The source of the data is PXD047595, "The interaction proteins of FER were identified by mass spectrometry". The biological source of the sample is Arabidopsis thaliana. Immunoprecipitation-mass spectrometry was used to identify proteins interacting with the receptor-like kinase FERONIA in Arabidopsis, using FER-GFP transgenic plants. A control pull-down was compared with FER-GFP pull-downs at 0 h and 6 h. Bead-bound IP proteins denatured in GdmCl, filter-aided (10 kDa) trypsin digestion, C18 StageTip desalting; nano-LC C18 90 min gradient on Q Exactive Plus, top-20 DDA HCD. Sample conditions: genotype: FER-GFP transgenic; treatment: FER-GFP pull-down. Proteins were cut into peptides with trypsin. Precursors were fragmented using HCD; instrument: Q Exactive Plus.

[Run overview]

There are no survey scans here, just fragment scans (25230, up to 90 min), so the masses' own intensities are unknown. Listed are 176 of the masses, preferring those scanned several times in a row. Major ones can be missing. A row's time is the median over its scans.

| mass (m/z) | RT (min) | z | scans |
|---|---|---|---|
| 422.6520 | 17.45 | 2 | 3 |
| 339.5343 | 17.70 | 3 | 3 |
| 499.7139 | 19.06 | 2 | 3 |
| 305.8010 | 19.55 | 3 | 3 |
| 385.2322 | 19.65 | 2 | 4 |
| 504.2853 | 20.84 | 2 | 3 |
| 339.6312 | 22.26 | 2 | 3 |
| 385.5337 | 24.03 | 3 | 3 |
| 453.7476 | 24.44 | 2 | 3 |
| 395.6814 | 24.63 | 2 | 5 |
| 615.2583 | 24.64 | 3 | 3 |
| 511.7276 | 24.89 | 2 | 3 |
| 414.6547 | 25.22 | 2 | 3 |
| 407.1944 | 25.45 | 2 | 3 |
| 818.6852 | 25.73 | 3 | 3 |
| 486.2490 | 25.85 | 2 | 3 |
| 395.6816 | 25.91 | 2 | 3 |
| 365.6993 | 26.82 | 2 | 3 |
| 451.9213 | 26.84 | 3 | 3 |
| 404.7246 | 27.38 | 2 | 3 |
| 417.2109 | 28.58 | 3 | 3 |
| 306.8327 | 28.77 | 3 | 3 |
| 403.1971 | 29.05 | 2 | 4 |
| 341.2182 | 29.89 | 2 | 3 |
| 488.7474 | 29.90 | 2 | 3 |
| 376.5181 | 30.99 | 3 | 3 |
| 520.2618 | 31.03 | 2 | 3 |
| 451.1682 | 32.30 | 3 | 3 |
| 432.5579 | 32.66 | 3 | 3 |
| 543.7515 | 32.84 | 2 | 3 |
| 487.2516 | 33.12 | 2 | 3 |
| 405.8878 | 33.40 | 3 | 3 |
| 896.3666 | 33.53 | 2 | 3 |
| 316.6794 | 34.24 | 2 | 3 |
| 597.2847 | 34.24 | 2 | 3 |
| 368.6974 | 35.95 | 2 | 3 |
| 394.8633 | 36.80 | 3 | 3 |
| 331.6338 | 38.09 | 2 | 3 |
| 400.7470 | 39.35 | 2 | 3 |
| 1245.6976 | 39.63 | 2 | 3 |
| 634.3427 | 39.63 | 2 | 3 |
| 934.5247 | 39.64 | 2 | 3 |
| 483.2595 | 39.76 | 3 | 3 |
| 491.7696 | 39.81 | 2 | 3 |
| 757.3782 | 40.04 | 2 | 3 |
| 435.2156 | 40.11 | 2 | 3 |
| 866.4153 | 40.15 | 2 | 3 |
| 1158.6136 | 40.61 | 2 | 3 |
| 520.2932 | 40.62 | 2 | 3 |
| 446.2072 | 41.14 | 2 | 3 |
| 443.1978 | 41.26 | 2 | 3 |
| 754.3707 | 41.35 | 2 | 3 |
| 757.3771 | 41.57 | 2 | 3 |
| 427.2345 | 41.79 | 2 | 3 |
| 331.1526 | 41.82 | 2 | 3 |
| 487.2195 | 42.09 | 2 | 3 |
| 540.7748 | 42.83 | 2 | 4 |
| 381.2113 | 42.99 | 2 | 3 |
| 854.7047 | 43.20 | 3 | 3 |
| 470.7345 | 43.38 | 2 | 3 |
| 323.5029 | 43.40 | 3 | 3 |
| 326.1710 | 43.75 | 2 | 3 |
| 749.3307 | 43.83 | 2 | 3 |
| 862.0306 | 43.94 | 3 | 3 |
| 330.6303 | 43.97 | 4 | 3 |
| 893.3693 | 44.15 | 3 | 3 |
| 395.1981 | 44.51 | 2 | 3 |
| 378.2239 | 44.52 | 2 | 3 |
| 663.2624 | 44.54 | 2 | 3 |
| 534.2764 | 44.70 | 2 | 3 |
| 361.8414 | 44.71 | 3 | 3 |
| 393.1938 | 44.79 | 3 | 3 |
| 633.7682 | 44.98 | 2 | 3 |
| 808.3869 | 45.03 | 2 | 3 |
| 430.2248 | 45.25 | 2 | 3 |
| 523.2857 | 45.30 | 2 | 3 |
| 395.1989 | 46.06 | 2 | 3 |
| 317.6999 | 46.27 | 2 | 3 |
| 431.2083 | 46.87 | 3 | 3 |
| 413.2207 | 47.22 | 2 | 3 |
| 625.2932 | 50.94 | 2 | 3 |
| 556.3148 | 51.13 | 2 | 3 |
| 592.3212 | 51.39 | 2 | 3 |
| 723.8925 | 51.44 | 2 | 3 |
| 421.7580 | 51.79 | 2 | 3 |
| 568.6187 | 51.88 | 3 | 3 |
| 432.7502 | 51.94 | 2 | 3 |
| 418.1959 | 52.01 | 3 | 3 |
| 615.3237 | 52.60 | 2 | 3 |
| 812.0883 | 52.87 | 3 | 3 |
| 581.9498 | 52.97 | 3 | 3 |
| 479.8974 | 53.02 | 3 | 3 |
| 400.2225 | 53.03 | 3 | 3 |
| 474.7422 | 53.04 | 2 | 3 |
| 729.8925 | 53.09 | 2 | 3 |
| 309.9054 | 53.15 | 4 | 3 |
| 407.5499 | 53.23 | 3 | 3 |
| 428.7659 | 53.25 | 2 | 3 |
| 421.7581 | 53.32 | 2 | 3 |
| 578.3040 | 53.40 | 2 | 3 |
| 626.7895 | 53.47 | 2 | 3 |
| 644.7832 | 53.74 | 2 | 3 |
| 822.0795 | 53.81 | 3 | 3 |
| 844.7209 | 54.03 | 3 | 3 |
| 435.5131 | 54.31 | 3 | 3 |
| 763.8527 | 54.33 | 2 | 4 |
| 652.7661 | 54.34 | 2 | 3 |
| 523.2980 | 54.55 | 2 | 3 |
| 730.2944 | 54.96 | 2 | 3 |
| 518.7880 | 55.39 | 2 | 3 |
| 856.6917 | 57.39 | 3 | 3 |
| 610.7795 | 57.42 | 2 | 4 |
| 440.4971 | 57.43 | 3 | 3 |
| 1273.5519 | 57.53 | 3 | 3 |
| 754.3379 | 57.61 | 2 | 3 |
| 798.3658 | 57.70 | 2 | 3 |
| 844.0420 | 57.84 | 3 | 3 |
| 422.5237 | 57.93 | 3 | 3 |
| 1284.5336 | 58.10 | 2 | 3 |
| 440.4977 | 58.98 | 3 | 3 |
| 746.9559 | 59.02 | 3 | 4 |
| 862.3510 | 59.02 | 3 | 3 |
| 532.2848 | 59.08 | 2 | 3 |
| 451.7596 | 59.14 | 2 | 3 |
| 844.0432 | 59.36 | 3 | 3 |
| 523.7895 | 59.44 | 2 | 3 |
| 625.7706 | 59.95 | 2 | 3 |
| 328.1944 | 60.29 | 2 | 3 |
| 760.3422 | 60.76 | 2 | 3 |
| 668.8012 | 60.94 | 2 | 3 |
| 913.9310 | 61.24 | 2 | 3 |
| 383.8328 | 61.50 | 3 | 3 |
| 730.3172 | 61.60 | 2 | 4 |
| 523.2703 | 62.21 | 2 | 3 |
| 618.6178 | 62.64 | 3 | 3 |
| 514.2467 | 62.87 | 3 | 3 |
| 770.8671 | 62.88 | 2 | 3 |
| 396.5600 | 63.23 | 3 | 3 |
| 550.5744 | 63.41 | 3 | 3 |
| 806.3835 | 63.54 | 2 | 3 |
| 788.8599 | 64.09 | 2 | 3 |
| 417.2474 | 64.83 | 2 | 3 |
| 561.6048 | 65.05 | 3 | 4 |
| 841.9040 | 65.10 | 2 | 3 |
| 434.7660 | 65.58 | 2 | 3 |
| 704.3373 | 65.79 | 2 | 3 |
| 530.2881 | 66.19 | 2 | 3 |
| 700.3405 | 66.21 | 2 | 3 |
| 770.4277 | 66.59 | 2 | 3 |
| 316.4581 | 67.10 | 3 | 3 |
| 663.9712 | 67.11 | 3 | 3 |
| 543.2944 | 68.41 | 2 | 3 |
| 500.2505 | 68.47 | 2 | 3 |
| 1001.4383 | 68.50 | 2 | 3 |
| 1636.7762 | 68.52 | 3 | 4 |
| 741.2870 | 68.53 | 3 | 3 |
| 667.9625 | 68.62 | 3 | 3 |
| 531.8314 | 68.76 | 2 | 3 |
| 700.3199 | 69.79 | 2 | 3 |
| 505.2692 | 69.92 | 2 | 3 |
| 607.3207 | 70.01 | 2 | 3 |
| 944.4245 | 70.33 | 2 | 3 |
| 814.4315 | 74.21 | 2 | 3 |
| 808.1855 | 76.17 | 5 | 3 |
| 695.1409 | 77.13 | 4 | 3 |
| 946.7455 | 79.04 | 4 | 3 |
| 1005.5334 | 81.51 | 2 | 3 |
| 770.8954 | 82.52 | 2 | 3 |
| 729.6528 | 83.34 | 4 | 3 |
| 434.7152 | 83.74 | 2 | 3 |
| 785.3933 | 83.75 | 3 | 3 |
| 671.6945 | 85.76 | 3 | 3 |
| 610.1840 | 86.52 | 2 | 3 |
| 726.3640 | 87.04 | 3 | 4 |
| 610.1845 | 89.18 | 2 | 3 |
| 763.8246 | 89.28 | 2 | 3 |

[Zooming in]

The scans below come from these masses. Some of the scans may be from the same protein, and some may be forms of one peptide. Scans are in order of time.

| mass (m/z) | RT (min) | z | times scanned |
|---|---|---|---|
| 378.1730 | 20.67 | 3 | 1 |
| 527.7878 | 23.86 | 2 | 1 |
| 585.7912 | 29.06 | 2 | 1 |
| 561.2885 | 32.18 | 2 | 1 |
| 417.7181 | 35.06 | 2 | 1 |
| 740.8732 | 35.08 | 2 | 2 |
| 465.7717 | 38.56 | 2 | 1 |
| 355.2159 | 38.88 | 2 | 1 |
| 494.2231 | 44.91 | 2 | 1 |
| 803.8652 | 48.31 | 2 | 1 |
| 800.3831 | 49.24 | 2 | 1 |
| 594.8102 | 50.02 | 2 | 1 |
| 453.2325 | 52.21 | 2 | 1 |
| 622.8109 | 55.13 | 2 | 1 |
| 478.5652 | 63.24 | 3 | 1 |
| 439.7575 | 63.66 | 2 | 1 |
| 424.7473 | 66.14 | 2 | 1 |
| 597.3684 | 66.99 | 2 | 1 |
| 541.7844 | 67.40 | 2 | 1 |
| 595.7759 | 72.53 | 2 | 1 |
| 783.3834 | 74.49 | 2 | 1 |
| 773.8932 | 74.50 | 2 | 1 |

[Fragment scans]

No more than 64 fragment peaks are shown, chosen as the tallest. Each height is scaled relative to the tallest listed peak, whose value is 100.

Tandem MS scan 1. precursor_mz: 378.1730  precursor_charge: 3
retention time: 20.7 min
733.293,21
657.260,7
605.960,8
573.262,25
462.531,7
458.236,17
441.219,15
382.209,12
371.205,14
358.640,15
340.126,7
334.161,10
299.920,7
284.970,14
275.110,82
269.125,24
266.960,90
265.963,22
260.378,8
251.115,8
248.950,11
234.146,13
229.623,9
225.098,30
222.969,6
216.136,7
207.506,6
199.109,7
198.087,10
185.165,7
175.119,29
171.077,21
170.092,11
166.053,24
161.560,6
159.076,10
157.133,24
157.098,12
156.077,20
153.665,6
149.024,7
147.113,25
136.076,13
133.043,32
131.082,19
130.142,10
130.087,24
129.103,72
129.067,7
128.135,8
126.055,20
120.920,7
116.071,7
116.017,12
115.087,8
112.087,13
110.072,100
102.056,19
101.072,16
Assignments: [(101.072, "a1"), (110.072, "immonium H"), (129.103, "y1-18"), (130.087, "y1-17"), (133.043, "immonium C(cam)"), (147.113, "y1"), (198.087, "b2-18"), (216.136, "y2-18"), (229.623, "y4^2"), (234.146, "y2"), (269.125, "b3-18"), (340.126, "int DSH"), (358.640, "y6-17^2"), (371.205, "y3"), (382.209, "b4-18"), (458.236, "y4"), (573.262, "y5"), (657.260, "b6-18"), (733.293, "y6")]
Candidate: QSALC[Carbamidomethyl]DSHSK 99%

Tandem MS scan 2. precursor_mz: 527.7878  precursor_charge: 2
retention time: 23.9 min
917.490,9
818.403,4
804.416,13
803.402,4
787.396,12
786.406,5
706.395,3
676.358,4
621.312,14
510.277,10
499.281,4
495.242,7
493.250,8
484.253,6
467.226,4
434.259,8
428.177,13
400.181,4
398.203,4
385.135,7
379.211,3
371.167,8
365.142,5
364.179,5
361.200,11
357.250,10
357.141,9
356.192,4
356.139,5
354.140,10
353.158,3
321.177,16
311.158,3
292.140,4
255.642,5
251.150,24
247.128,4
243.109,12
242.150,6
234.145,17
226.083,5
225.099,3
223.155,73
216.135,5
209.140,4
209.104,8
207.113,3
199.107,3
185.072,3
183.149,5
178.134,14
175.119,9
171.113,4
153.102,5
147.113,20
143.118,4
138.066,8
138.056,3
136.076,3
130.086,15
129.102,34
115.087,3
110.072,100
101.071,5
Assignments: [(101.071, "immonium Q"), (110.072, "immonium H"), (129.102, "y1-18"), (130.086, "y1-17"), (147.113, "y1"), (216.135, "y2-18"), (223.155, "a2"), (234.145, "y2"), (242.150, "int IQ"), (243.109, "int QN"), (247.128, "b4^2"), (251.150, "b2"), (311.158, "b5^2"), (321.177, "y3"), (356.192, "int IQN"), (361.200, "b3-18"), (371.167, "int QNQ"), (379.211, "b3"), (434.259, "y4"), (484.253, "int IQNQ"), (493.250, "b4"), (621.312, "b5"), (676.358, "y6"), (786.406, "y7-18"), (787.396, "y7-17"), (804.416, "y7"), (917.490, "y8")]
Candidate: HIQNQLSSK 99%

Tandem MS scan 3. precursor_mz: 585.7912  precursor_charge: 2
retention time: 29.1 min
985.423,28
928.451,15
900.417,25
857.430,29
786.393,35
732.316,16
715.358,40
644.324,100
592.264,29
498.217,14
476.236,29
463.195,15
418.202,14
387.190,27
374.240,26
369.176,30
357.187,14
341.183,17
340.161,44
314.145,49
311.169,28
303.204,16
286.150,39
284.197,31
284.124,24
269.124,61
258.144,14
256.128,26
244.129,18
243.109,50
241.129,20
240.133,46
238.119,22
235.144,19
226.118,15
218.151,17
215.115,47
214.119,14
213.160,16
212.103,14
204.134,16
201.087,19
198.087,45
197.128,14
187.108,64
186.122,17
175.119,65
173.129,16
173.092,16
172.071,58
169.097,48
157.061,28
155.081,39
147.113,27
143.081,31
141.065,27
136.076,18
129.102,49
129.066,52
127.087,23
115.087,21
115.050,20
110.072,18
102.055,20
Assignments: [(102.055, "immonium E"), (115.050, "b2"), (129.102, "y1-18"), (147.113, "y1"), (172.071, "b3"), (214.119, "int AAA"), (215.115, "a4"), (240.133, "int AAP"), (243.109, "b4"), (258.144, "y2-18"), (286.150, "a5"), (311.169, "int AAAP"), (314.145, "b5"), (369.176, "int PAAE"), (387.190, "y3-18"), (476.236, "y4"), (498.217, "int PAAEE"), (644.324, "y6"), (715.358, "y7"), (786.393, "y8"), (857.430, "y9")]
Candidate: GGGAAAAAPAAEEK 99%

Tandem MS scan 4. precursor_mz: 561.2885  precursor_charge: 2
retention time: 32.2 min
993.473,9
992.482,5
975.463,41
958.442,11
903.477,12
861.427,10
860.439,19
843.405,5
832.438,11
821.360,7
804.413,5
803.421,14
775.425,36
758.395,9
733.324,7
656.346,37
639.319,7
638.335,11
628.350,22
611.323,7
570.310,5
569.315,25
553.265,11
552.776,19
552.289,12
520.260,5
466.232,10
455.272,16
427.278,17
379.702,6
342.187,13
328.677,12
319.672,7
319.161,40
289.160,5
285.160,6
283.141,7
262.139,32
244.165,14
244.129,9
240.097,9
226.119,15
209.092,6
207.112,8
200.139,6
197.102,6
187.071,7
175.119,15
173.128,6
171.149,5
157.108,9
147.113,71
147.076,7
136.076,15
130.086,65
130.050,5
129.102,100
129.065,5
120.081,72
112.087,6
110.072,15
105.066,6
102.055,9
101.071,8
Assignments: [(101.071, "immonium Q"), (112.087, "immonium R-17"), (120.081, "immonium F"), (129.102, "y1-18"), (130.086, "y1-17"), (147.113, "y1"), (197.102, "b2-17"), (244.129, "y2-18"), (262.139, "y2"), (285.160, "b5^2"), (319.161, "y3"), (319.672, "b6-18^2"), (328.677, "b6^2"), (342.187, "b3"), (427.278, "a4"), (455.272, "b4"), (466.232, "y4"), (552.776, "precursor-17^2"), (553.265, "y5"), (569.315, "b5"), (628.350, "a6"), (638.335, "b6-18"), (639.319, "b6-17"), (656.346, "b6"), (803.421, "b7"), (832.438, "a8"), (843.405, "b8-17"), (860.439, "b8"), (958.442, "b9-17"), (975.463, "b9")]
Candidate: RGQINSFGDK 99%

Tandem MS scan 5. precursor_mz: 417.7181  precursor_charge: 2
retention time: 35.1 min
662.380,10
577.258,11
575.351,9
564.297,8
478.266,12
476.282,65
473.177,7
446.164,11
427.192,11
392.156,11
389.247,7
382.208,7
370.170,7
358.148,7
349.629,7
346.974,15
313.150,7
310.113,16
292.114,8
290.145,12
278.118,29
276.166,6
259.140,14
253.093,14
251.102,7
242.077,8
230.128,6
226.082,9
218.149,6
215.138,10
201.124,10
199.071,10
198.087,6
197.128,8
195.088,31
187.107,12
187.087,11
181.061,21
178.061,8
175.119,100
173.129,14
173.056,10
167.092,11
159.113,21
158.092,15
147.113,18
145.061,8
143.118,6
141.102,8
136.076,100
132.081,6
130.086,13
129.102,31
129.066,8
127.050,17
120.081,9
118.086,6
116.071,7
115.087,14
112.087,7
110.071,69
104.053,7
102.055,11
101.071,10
Assignments: [(112.087, "immonium R-17"), (145.061, "a2"), (158.092, "y1-17"), (173.056, "b2"), (175.119, "y1"), (242.077, "b3-18"), (259.140, "y2-17"), (276.166, "y2"), (389.247, "y3"), (476.282, "y4"), (575.351, "y5"), (662.380, "y6")]
Candidate: GDSVSITR 99%

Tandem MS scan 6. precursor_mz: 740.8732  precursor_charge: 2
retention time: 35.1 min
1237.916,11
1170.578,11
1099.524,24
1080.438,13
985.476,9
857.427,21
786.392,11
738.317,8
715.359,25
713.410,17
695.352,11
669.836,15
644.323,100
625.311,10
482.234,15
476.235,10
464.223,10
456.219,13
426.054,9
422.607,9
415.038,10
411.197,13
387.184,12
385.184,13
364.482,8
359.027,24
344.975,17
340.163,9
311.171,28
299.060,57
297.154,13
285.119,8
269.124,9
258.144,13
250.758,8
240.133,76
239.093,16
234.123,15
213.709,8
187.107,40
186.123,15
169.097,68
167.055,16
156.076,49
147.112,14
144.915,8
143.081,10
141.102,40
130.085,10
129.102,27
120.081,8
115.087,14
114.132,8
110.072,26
Compared with scan 3, this peptide measures about 310.16 Da heavier. The peaks in common include scan 3's y1, y4, y6, y7, y8 and y9. Moved by the same mass: that scan's b3 to 482.234 (b7 here).
Assignments: [(115.087, "int AA-28"), (129.102, "y1-18"), (130.085, "y1-17"), (141.102, "a2"), (143.081, "int AA"), (147.112, "y1"), (169.097, "b2"), (240.133, "b3"), (258.144, "y2-18"), (297.154, "int PAAG"), (311.171, "b4"), (387.184, "y3-18"), (411.197, "int PAAGGG"), (456.219, "y10-17^2"), (464.223, "b7-18"), (476.235, "y4"), (482.234, "b7"), (644.323, "y6"), (695.352, "b10"), (715.359, "y7"), (786.392, "y8"), (857.427, "y9"), (1170.578, "y14")]
Candidate: APAAGGGAAAAAPAAEEK 99%

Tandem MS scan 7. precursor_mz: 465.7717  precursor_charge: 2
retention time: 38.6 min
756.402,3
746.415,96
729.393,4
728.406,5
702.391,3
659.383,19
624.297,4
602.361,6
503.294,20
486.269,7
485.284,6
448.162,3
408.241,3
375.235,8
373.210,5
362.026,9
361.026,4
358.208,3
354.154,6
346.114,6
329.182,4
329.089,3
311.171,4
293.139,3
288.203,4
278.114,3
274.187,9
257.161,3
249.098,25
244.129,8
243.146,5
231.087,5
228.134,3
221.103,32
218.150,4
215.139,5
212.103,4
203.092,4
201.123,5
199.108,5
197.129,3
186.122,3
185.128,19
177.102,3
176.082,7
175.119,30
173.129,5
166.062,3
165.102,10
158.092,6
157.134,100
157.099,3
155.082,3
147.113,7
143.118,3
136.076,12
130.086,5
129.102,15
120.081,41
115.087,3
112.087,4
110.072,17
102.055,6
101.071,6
Assignments: [(101.071, "immonium Q"), (112.087, "immonium R-17"), (129.102, "int GV-28"), (157.099, "int GV"), (157.134, "a2"), (158.092, "y1-17"), (173.129, "int IS-28"), (175.119, "y1"), (185.128, "b2"), (201.123, "int IS"), (228.134, "int VQ"), (243.146, "y4-18^2"), (244.129, "int SGV"), (257.161, "y2-17"), (274.187, "y2"), (311.171, "b4-18"), (329.182, "b4"), (358.208, "y3-17"), (375.235, "y3"), (485.284, "y4-18"), (486.269, "y4-17"), (503.294, "y4"), (602.361, "y5"), (659.383, "y6"), (728.406, "y7-18"), (729.393, "y7-17"), (746.415, "y7")]
Candidate: AISGVQTVR 99%

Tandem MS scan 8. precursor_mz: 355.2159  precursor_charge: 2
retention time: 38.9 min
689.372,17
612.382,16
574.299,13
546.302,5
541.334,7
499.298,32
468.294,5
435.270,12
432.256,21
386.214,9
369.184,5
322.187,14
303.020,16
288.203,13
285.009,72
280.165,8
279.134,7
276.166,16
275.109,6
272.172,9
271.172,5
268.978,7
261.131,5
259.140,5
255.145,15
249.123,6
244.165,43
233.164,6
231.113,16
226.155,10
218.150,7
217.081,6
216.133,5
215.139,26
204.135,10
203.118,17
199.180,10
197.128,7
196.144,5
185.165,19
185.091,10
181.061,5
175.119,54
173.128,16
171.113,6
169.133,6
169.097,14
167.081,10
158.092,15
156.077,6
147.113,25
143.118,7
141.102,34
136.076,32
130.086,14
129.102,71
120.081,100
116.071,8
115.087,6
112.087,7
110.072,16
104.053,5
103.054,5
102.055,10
Assignments: [(129.102, "y1-18"), (130.086, "y1-17"), (141.102, "a2"), (147.113, "y1"), (169.097, "b2"), (226.155, "y2-18"), (244.165, "y2"), (271.172, "y5^2"), (541.334, "y5")]
Candidate: PAPSLPK 45%; else APLSPPK 5%

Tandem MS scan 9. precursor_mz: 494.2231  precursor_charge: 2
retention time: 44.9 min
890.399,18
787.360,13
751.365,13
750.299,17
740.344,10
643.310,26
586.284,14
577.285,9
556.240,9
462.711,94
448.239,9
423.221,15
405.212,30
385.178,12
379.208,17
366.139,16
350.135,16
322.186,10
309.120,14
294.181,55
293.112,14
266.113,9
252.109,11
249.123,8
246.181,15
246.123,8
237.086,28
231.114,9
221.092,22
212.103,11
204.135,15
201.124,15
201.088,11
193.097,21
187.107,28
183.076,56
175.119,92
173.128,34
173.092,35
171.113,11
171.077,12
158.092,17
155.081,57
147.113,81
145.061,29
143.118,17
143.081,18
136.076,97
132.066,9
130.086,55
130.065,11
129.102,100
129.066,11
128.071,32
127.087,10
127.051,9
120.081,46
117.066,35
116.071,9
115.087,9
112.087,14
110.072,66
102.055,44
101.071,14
Assignments: [(102.055, "a1"), (120.081, "immonium F"), (129.102, "y1-18"), (130.086, "y1-17"), (136.076, "immonium Y"), (147.113, "y1"), (173.092, "a2"), (183.076, "b2-18"), (201.088, "b2"), (294.181, "y2"), (350.135, "int GYE"), (385.178, "y7-18^2"), (405.212, "y3-18"), (423.221, "y3"), (586.284, "y4"), (643.310, "y5"), (787.360, "y7")]
Candidate: EAGSGYEFK 99%

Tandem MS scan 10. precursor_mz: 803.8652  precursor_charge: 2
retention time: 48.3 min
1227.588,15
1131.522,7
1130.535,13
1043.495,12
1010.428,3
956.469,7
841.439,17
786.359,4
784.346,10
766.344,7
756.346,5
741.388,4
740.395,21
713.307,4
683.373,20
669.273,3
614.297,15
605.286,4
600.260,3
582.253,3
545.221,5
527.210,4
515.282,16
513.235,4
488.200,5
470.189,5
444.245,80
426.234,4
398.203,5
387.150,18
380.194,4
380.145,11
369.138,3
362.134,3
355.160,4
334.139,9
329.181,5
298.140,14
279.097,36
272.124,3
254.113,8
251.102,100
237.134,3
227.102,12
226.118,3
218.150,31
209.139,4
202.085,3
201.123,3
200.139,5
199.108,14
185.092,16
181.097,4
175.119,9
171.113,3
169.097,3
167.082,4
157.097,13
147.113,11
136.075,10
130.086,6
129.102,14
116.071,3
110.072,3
Assignments: [(129.102, "y1-18"), (130.086, "y1-17"), (136.075, "immonium Y"), (147.113, "y1"), (157.097, "int PS-28"), (167.082, "int PS-18"), (169.097, "int PA"), (171.113, "int TP-28"), (181.097, "int TP-18"), (185.092, "int PS"), (199.108, "int TP"), (200.139, "y2-18"), (201.123, "y2-17"), (218.150, "y2"), (226.118, "int GPA"), (227.102, "int PE"), (251.102, "a2"), (254.113, "int PSS-18"), (272.124, "int PSS"), (279.097, "b2"), (298.140, "int APE"), (329.181, "y3-18"), (362.134, "b3-18"), (380.145, "b3"), (387.150, "int PSSD"), (426.234, "y4-18"), (444.245, "y4"), (488.200, "int PSSDT"), (515.282, "y5"), (545.221, "int PSSDTG"), (605.286, "y13-18^2"), (614.297, "y13^2"), (683.373, "y7"), (740.395, "y8"), (841.439, "y9"), (956.469, "y10"), (1043.495, "y11"), (1130.535, "y12"), (1227.588, "y13")]
Candidate: DYTPSSDTGPAAPEAK 99%

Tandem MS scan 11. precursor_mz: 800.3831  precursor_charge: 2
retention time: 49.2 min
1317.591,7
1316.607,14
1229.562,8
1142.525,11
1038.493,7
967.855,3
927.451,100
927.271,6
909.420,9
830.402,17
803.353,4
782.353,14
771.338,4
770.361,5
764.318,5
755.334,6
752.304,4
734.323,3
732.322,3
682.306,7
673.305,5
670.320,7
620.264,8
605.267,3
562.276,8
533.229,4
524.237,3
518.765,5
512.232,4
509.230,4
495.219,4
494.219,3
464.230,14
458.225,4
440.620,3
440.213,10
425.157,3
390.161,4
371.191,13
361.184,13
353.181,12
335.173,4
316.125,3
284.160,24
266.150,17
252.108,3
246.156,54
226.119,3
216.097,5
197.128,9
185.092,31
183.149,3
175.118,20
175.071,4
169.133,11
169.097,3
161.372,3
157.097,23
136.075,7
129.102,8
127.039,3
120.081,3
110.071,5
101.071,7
Assignments: [(101.071, "immonium Q"), (157.097, "a2"), (169.133, "int PV-28"), (175.071, "int SS"), (175.118, "y1"), (185.092, "b2"), (197.128, "int PV"), (216.097, "int SQ"), (226.119, "int QP"), (246.156, "y2"), (266.150, "b3-18"), (284.160, "b3"), (353.181, "b4-18"), (361.184, "y3"), (371.191, "b4"), (390.161, "int SSSQ"), (440.213, "b5-18"), (458.225, "b5"), (464.230, "y9^2"), (533.229, "y5"), (620.264, "y6"), (673.305, "b7"), (770.361, "b8"), (830.402, "y8"), (927.451, "y9"), (1038.493, "y10-17"), (1142.525, "y11"), (1229.562, "y12"), (1316.607, "y13")]
Candidate: SPVSSSQPPLSGDDAR 99%

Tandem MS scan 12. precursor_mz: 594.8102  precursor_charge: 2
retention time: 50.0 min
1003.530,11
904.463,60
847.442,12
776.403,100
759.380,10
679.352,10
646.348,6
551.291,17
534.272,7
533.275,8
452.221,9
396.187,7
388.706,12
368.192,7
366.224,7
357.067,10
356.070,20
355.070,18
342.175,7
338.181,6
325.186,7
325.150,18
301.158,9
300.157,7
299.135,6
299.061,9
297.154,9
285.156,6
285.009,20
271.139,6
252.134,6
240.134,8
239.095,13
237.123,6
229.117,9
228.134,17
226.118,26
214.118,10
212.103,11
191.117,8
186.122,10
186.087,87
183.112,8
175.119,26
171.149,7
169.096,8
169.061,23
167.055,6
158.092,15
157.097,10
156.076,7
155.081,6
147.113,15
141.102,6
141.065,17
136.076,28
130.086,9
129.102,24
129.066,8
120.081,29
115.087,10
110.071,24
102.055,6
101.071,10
Assignments: [(101.071, "immonium Q"), (129.066, "int GA"), (129.102, "int VG-28"), (136.076, "immonium Y"), (141.102, "int AP-28"), (157.097, "int VG"), (158.092, "a2"), (169.061, "b2-17"), (169.096, "int AP"), (175.119, "y1"), (186.087, "b2"), (186.122, "int NV-28"), (214.118, "int NV"), (226.118, "int PQ"), (228.134, "int QV"), (271.139, "int NVG"), (285.156, "b3"), (297.154, "int APQ"), (325.150, "b4-17"), (325.186, "int PQV"), (338.181, "y2"), (342.175, "b4"), (388.706, "y6^2"), (396.187, "b5-17"), (452.221, "y3"), (534.272, "y4-17"), (551.291, "y4"), (679.352, "y5"), (759.380, "y6-17"), (776.403, "y6"), (847.442, "y7"), (904.463, "y8"), (1003.530, "y9")]
Candidate: ANVGAPQVNYR 99%

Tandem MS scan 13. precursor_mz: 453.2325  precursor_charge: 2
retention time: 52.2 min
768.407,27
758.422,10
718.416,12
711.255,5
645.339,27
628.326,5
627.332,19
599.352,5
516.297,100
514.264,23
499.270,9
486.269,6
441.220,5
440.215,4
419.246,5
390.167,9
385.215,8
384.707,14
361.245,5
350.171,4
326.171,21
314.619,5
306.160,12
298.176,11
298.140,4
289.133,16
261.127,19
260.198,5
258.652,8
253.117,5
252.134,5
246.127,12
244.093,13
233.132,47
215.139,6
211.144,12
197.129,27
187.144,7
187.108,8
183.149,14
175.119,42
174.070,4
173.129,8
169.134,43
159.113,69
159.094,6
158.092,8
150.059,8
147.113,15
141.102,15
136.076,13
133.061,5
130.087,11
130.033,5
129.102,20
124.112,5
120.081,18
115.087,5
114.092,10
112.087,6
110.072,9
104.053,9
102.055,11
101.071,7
Assignments: [(102.055, "immonium E"), (104.053, "immonium M"), (112.087, "immonium R-17"), (158.092, "y1-17"), (175.119, "y1"), (197.129, "b2-64"), (233.132, "a2"), (258.652, "y4^2"), (261.127, "b2"), (289.133, "y2-17"), (306.160, "y2"), (326.171, "b3-64"), (390.167, "b3"), (419.246, "y3"), (499.270, "y4-17"), (516.297, "y4"), (627.332, "y5-18"), (645.339, "y5"), (758.422, "y6")]
Candidate: M[Oxidation]LEPIMR 99%

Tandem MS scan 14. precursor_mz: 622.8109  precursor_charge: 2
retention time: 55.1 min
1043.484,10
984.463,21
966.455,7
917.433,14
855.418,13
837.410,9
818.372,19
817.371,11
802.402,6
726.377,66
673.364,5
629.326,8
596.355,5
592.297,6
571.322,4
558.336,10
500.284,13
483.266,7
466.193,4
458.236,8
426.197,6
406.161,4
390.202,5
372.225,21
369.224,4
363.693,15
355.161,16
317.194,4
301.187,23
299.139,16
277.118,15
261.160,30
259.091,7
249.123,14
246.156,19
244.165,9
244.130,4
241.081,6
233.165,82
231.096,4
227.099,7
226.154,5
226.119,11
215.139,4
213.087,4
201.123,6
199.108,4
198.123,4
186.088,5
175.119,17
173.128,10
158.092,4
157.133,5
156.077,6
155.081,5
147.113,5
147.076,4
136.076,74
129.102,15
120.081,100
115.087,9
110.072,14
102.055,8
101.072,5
Assignments: [(101.072, "immonium Q"), (102.055, "immonium E"), (120.081, "immonium F"), (129.102, "y1-18"), (147.113, "y1"), (155.081, "int GP"), (226.119, "int AGP"), (226.154, "y2-18"), (231.096, "int EE-28"), (233.165, "a2"), (241.081, "int EE-18"), (244.165, "y2"), (249.123, "int FE-28"), (259.091, "int EE"), (261.160, "b2"), (277.118, "int FE"), (301.187, "y3"), (355.161, "int PEQ"), (363.693, "y7^2"), (372.225, "y4"), (390.202, "b3"), (406.161, "int FEE"), (426.197, "int PEQA"), (500.284, "y5"), (629.326, "y6"), (726.377, "y7"), (837.410, "y8-18"), (855.418, "y8"), (966.455, "y9-18"), (984.463, "y9")]
Candidate: LFEEPEQAGPK 99%

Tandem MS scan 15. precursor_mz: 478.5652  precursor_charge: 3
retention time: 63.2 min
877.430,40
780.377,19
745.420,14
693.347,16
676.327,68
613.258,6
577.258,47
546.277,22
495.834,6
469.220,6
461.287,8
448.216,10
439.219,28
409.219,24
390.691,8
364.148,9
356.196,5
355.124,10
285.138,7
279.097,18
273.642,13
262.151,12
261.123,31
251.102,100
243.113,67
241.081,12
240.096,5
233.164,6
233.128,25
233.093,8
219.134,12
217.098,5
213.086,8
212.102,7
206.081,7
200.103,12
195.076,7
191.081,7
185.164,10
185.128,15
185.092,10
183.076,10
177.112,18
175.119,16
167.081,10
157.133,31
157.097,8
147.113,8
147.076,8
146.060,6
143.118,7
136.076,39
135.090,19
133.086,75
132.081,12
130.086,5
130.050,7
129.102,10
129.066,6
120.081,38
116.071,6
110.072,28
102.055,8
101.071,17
Assignments: [(101.071, "immonium Q"), (102.055, "immonium E"), (110.072, "immonium H"), (120.081, "immonium F"), (157.133, "a2"), (175.119, "y1"), (185.128, "b2"), (262.151, "y2"), (273.642, "y4^2"), (390.691, "y6^2"), (409.219, "y3"), (439.219, "y7^2"), (469.220, "int PSFH"), (546.277, "y4"), (693.347, "y5"), (780.377, "y6"), (877.430, "y7")]
Candidate: LAQEDPSFHFSR 99%

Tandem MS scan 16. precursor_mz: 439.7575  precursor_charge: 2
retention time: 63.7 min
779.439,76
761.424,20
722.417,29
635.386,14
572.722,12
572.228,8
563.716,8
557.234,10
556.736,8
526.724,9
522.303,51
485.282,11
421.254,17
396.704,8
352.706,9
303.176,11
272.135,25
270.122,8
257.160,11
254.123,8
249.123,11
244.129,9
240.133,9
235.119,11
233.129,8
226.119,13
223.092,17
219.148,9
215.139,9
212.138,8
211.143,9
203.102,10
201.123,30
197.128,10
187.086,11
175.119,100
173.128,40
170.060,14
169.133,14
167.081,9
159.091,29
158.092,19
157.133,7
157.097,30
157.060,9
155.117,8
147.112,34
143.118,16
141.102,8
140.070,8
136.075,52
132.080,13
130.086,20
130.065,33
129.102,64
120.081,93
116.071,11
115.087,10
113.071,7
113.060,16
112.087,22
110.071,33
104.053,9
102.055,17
Assignments: [(112.087, "immonium R-17"), (120.081, "immonium F"), (129.102, "a2"), (157.097, "b2"), (158.092, "y1-17"), (173.128, "int SL-28"), (175.119, "y1"), (197.128, "int LT-18"), (201.123, "int SL"), (215.139, "int LT"), (226.119, "b3-18"), (244.129, "b3"), (249.123, "int TF"), (257.160, "y2-17"), (352.706, "y6-18^2"), (421.254, "y3"), (522.303, "y4"), (635.386, "y5"), (722.417, "y6"), (761.424, "y7-18"), (779.439, "y7")]
Candidate: VGSLTFVR 99%

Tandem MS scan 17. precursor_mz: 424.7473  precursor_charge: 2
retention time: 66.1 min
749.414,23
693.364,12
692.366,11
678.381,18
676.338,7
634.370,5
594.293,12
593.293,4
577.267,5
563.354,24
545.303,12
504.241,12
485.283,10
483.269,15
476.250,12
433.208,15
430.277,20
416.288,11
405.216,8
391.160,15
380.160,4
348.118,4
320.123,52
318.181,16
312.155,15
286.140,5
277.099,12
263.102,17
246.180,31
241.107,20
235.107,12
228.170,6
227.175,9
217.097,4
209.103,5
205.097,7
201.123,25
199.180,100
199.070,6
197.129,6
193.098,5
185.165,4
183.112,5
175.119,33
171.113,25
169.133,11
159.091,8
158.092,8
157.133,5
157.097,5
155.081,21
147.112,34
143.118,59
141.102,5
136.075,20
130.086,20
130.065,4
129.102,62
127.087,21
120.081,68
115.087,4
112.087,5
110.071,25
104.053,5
Assignments: [(120.081, "immonium F"), (129.102, "y1-18"), (130.086, "y1-17"), (143.118, "a2"), (147.112, "y1"), (171.113, "b2"), (228.170, "y2-18"), (246.180, "y2"), (286.140, "b3"), (318.181, "int FGL"), (320.123, "int DFG"), (391.160, "int ADFG"), (416.288, "y4"), (433.208, "b4"), (563.354, "y5"), (678.381, "y6"), (749.414, "y7")]
Candidate: VADFGLVK 99%

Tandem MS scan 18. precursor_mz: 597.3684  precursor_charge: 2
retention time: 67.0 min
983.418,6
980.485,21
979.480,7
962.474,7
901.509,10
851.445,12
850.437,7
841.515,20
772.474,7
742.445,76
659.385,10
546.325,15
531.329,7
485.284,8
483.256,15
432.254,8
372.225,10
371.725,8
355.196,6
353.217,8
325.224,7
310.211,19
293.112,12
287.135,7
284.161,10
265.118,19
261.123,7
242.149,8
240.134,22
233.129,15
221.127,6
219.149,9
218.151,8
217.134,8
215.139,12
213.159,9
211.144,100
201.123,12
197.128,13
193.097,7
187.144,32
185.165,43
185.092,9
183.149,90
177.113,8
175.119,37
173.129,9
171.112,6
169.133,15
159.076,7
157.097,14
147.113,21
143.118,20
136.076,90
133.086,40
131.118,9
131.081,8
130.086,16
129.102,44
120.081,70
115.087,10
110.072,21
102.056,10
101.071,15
Assignments: [(101.071, "immonium Q"), (115.087, "a2"), (129.102, "y1-18"), (130.086, "y1-17"), (147.113, "y1"), (240.134, "b3"), (325.224, "a4"), (353.217, "b4"), (371.725, "y7^2"), (531.329, "b6-18"), (546.325, "y5"), (742.445, "y7"), (841.515, "y8")]
Candidate: AAPIVPVSAQLK 75%

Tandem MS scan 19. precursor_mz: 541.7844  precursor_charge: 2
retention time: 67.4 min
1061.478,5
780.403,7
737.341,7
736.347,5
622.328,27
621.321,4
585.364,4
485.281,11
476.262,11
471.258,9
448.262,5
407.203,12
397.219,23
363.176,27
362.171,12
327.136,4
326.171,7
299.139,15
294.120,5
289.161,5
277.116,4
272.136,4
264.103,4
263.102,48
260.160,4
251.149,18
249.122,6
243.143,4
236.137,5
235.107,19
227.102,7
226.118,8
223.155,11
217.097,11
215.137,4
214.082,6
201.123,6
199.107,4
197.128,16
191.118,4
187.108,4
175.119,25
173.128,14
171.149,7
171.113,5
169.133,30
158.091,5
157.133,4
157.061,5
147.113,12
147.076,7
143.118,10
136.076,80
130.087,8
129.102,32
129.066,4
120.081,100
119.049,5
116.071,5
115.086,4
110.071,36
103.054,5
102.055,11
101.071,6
Assignments: [(101.071, "immonium Q"), (110.071, "immonium H"), (120.081, "immonium F"), (129.066, "y1-18"), (147.076, "y1"), (235.107, "a2"), (260.160, "y2"), (263.102, "b2"), (362.171, "b3"), (363.176, "int PQH"), (397.219, "y3"), (476.262, "int PQHI"), (622.328, "y5")]
Candidate: FDVVPQHIQ 99%

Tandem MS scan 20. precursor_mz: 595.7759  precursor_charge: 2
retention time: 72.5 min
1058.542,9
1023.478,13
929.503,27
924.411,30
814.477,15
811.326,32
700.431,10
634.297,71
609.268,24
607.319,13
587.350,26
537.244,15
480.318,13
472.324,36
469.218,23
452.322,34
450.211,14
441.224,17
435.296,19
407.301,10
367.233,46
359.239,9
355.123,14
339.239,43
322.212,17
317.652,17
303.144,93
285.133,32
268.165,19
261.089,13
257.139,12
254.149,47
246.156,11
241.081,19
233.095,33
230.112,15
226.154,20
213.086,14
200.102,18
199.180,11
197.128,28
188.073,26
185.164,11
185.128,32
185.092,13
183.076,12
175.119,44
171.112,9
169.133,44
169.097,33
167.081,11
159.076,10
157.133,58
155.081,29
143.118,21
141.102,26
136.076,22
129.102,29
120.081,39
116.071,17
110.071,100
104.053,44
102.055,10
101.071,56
Against scan 15, the neutral mass is about 243.14 Da lighter. The peaks in common include that scan's b2. Shifted by that mass, divided by the ion's charge: that scan's y4 to 303.144 (y2 here), y5 to 450.211 (y3 here), y6 to 537.244 (y4 here), y7 to 634.297 (y5 here), y7^2 to 317.652 (y5^2 here).
Assignments: [(101.071, "immonium Q"), (102.055, "immonium E"), (110.071, "immonium H"), (120.081, "immonium F"), (157.133, "a2"), (185.128, "b2"), (285.133, "y2-18"), (303.144, "y2"), (317.652, "y5^2"), (450.211, "y3"), (469.218, "int PSFH"), (537.244, "y4"), (634.297, "y5")]
Candidate: LAQEDPSFHF 99%

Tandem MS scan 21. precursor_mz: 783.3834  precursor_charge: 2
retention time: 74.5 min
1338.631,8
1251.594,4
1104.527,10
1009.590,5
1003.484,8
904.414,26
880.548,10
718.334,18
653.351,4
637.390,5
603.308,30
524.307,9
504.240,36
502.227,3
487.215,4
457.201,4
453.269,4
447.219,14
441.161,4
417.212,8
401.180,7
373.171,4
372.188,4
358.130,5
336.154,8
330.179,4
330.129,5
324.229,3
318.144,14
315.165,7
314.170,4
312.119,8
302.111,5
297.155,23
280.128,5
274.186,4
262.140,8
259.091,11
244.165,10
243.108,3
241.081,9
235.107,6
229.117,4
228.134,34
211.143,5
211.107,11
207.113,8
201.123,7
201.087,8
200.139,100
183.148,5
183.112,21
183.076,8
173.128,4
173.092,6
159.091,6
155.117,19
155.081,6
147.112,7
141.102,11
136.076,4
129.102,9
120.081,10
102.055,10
Assignments: [(120.081, "immonium F"), (129.102, "y1-18"), (147.112, "y1"), (159.091, "immonium W"), (173.128, "int IS-28"), (183.112, "int IS-18"), (200.139, "a2"), (201.123, "int IS"), (207.113, "int SF-28"), (211.107, "b2-17"), (228.134, "b2"), (235.107, "int SF"), (243.108, "int GGQ"), (262.140, "y2"), (297.155, "b3-18"), (302.111, "int WD"), (315.165, "b3"), (318.144, "int SFT-18"), (336.154, "int SFT"), (372.188, "y3-18"), (373.171, "y3-17"), (401.180, "int VWD"), (447.219, "y4"), (487.215, "y5-17"), (502.227, "int TVWD"), (504.240, "y5"), (603.308, "y6"), (718.334, "y7"), (904.414, "y8"), (1003.484, "y9"), (1104.527, "y10"), (1251.594, "y11"), (1338.631, "y12")]
Candidate: NISFTVWDVGGQDK 99%

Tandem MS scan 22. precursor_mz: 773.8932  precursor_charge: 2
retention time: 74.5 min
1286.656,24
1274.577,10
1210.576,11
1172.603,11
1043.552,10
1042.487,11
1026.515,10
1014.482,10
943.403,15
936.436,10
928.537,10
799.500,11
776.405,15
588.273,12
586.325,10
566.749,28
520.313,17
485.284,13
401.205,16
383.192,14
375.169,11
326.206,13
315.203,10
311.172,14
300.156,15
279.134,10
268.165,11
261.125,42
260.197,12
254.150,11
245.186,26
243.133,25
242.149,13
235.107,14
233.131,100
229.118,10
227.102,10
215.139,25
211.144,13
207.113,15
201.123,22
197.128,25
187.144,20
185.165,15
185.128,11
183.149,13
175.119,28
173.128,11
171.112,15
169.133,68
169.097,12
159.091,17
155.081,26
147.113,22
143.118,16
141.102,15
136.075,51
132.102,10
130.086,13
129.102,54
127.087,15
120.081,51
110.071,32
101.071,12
Assignments: [(132.102, "y1"), (197.128, "b2-64"), (233.131, "a2"), (245.186, "y2"), (261.125, "b2"), (311.172, "b3-64"), (375.169, "b3"), (566.749, "b9^2"), (799.500, "y7"), (928.537, "y8"), (1172.603, "y10"), (1286.656, "y11")]
Candidate: M[Oxidation]LNEDELRDAVLL 99%

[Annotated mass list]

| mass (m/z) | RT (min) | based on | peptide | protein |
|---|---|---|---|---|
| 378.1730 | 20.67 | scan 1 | QSALC[Carbamidomethyl]DSHSK | PP2AB1 |
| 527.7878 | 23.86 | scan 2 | HIQNQLSSK | CPEFG |
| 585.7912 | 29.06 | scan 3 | GGGAAAAAPAAEEK | Pyruvate dehydrogenase E1 component subunit alpha (A0A7G2DRX4) |
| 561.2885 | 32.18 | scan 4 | RGQINSFGDK | CPEFG |
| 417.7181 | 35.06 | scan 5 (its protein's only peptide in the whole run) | GDSVSITR | RPL22C (rests on one peptide) |
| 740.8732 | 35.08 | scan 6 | APAAGGGAAAAAPAAEEK | Pyruvate dehydrogenase E1 component subunit alpha (A0A7G2DRX4) |
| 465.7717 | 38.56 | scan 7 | AISGVQTVR | protein-synthesizing GTPase (A0A384KBB6) |
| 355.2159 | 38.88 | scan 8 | PAPSLPK (only a guess) | At3g13930, if the peptide is right |
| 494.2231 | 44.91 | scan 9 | EAGSGYEFK | CPEFG |
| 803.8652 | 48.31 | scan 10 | DYTPSSDTGPAAPEAK | At3g13930 |
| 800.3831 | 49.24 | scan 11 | SPVSSSQPPLSGDDAR | ATP1 |
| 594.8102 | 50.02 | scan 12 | ANVGAPQVNYR | CPEFG |
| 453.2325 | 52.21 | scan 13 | M[Oxidation]LEPIMR | CPEFG |
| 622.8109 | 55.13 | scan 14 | LFEEPEQAGPK | PP2AB1 |
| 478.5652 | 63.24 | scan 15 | LAQEDPSFHFSR | CPEFG |
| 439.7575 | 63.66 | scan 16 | VGSLTFVR | CPEFG |
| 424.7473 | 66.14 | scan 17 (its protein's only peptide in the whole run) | VADFGLVK | TMK4 (rests on one peptide) |
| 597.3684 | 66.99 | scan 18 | AAPIVPVSAQLK (uncertain) | protein-synthesizing GTPase (A0A384KBB6), if the peptide is right |
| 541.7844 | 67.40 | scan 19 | FDVVPQHIQ | CPEFG |
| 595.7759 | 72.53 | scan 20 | LAQEDPSFHF | CPEFG |
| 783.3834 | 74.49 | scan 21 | NISFTVWDVGGQDK | ARF1 (or a close relative) |
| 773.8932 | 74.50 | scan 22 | M[Oxidation]LNEDELRDAVLL | ARF1 (or a close relative) |

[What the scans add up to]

- Scans 1 and 14: 2 peptides of Serine/threonine protein phosphatase 2A 55 kDa regulatory subunit B alpha isoform (PP2AB1, Q38821). These scans cover residues 315-335 of its 513 residues.
- Scans 2, 4, 9, 12, 13, 15, 16, 19 and 20: 9 peptides of Elongation factor G, chloroplastic (CPEFG, Q9SI75). These scans cover residues 409-416, 517-528, 560-570, 604-612, 687-693, 714-723 and 763-777 of its 783 residues.
- Scans 3 and 6: 2 peptides of Pyruvate dehydrogenase E1 component subunit alpha (AT9943_LOCUS7, A0A7G2DRX4). These scans cover residues 77-94 of its 835 residues.
- Scans 21 and 22: 2 peptides of ADP-ribosylation factor 1 (ARF1, P36397). These scans cover residues 60-73 and 110-122 of its 181 residues. Each could also come from a close relative.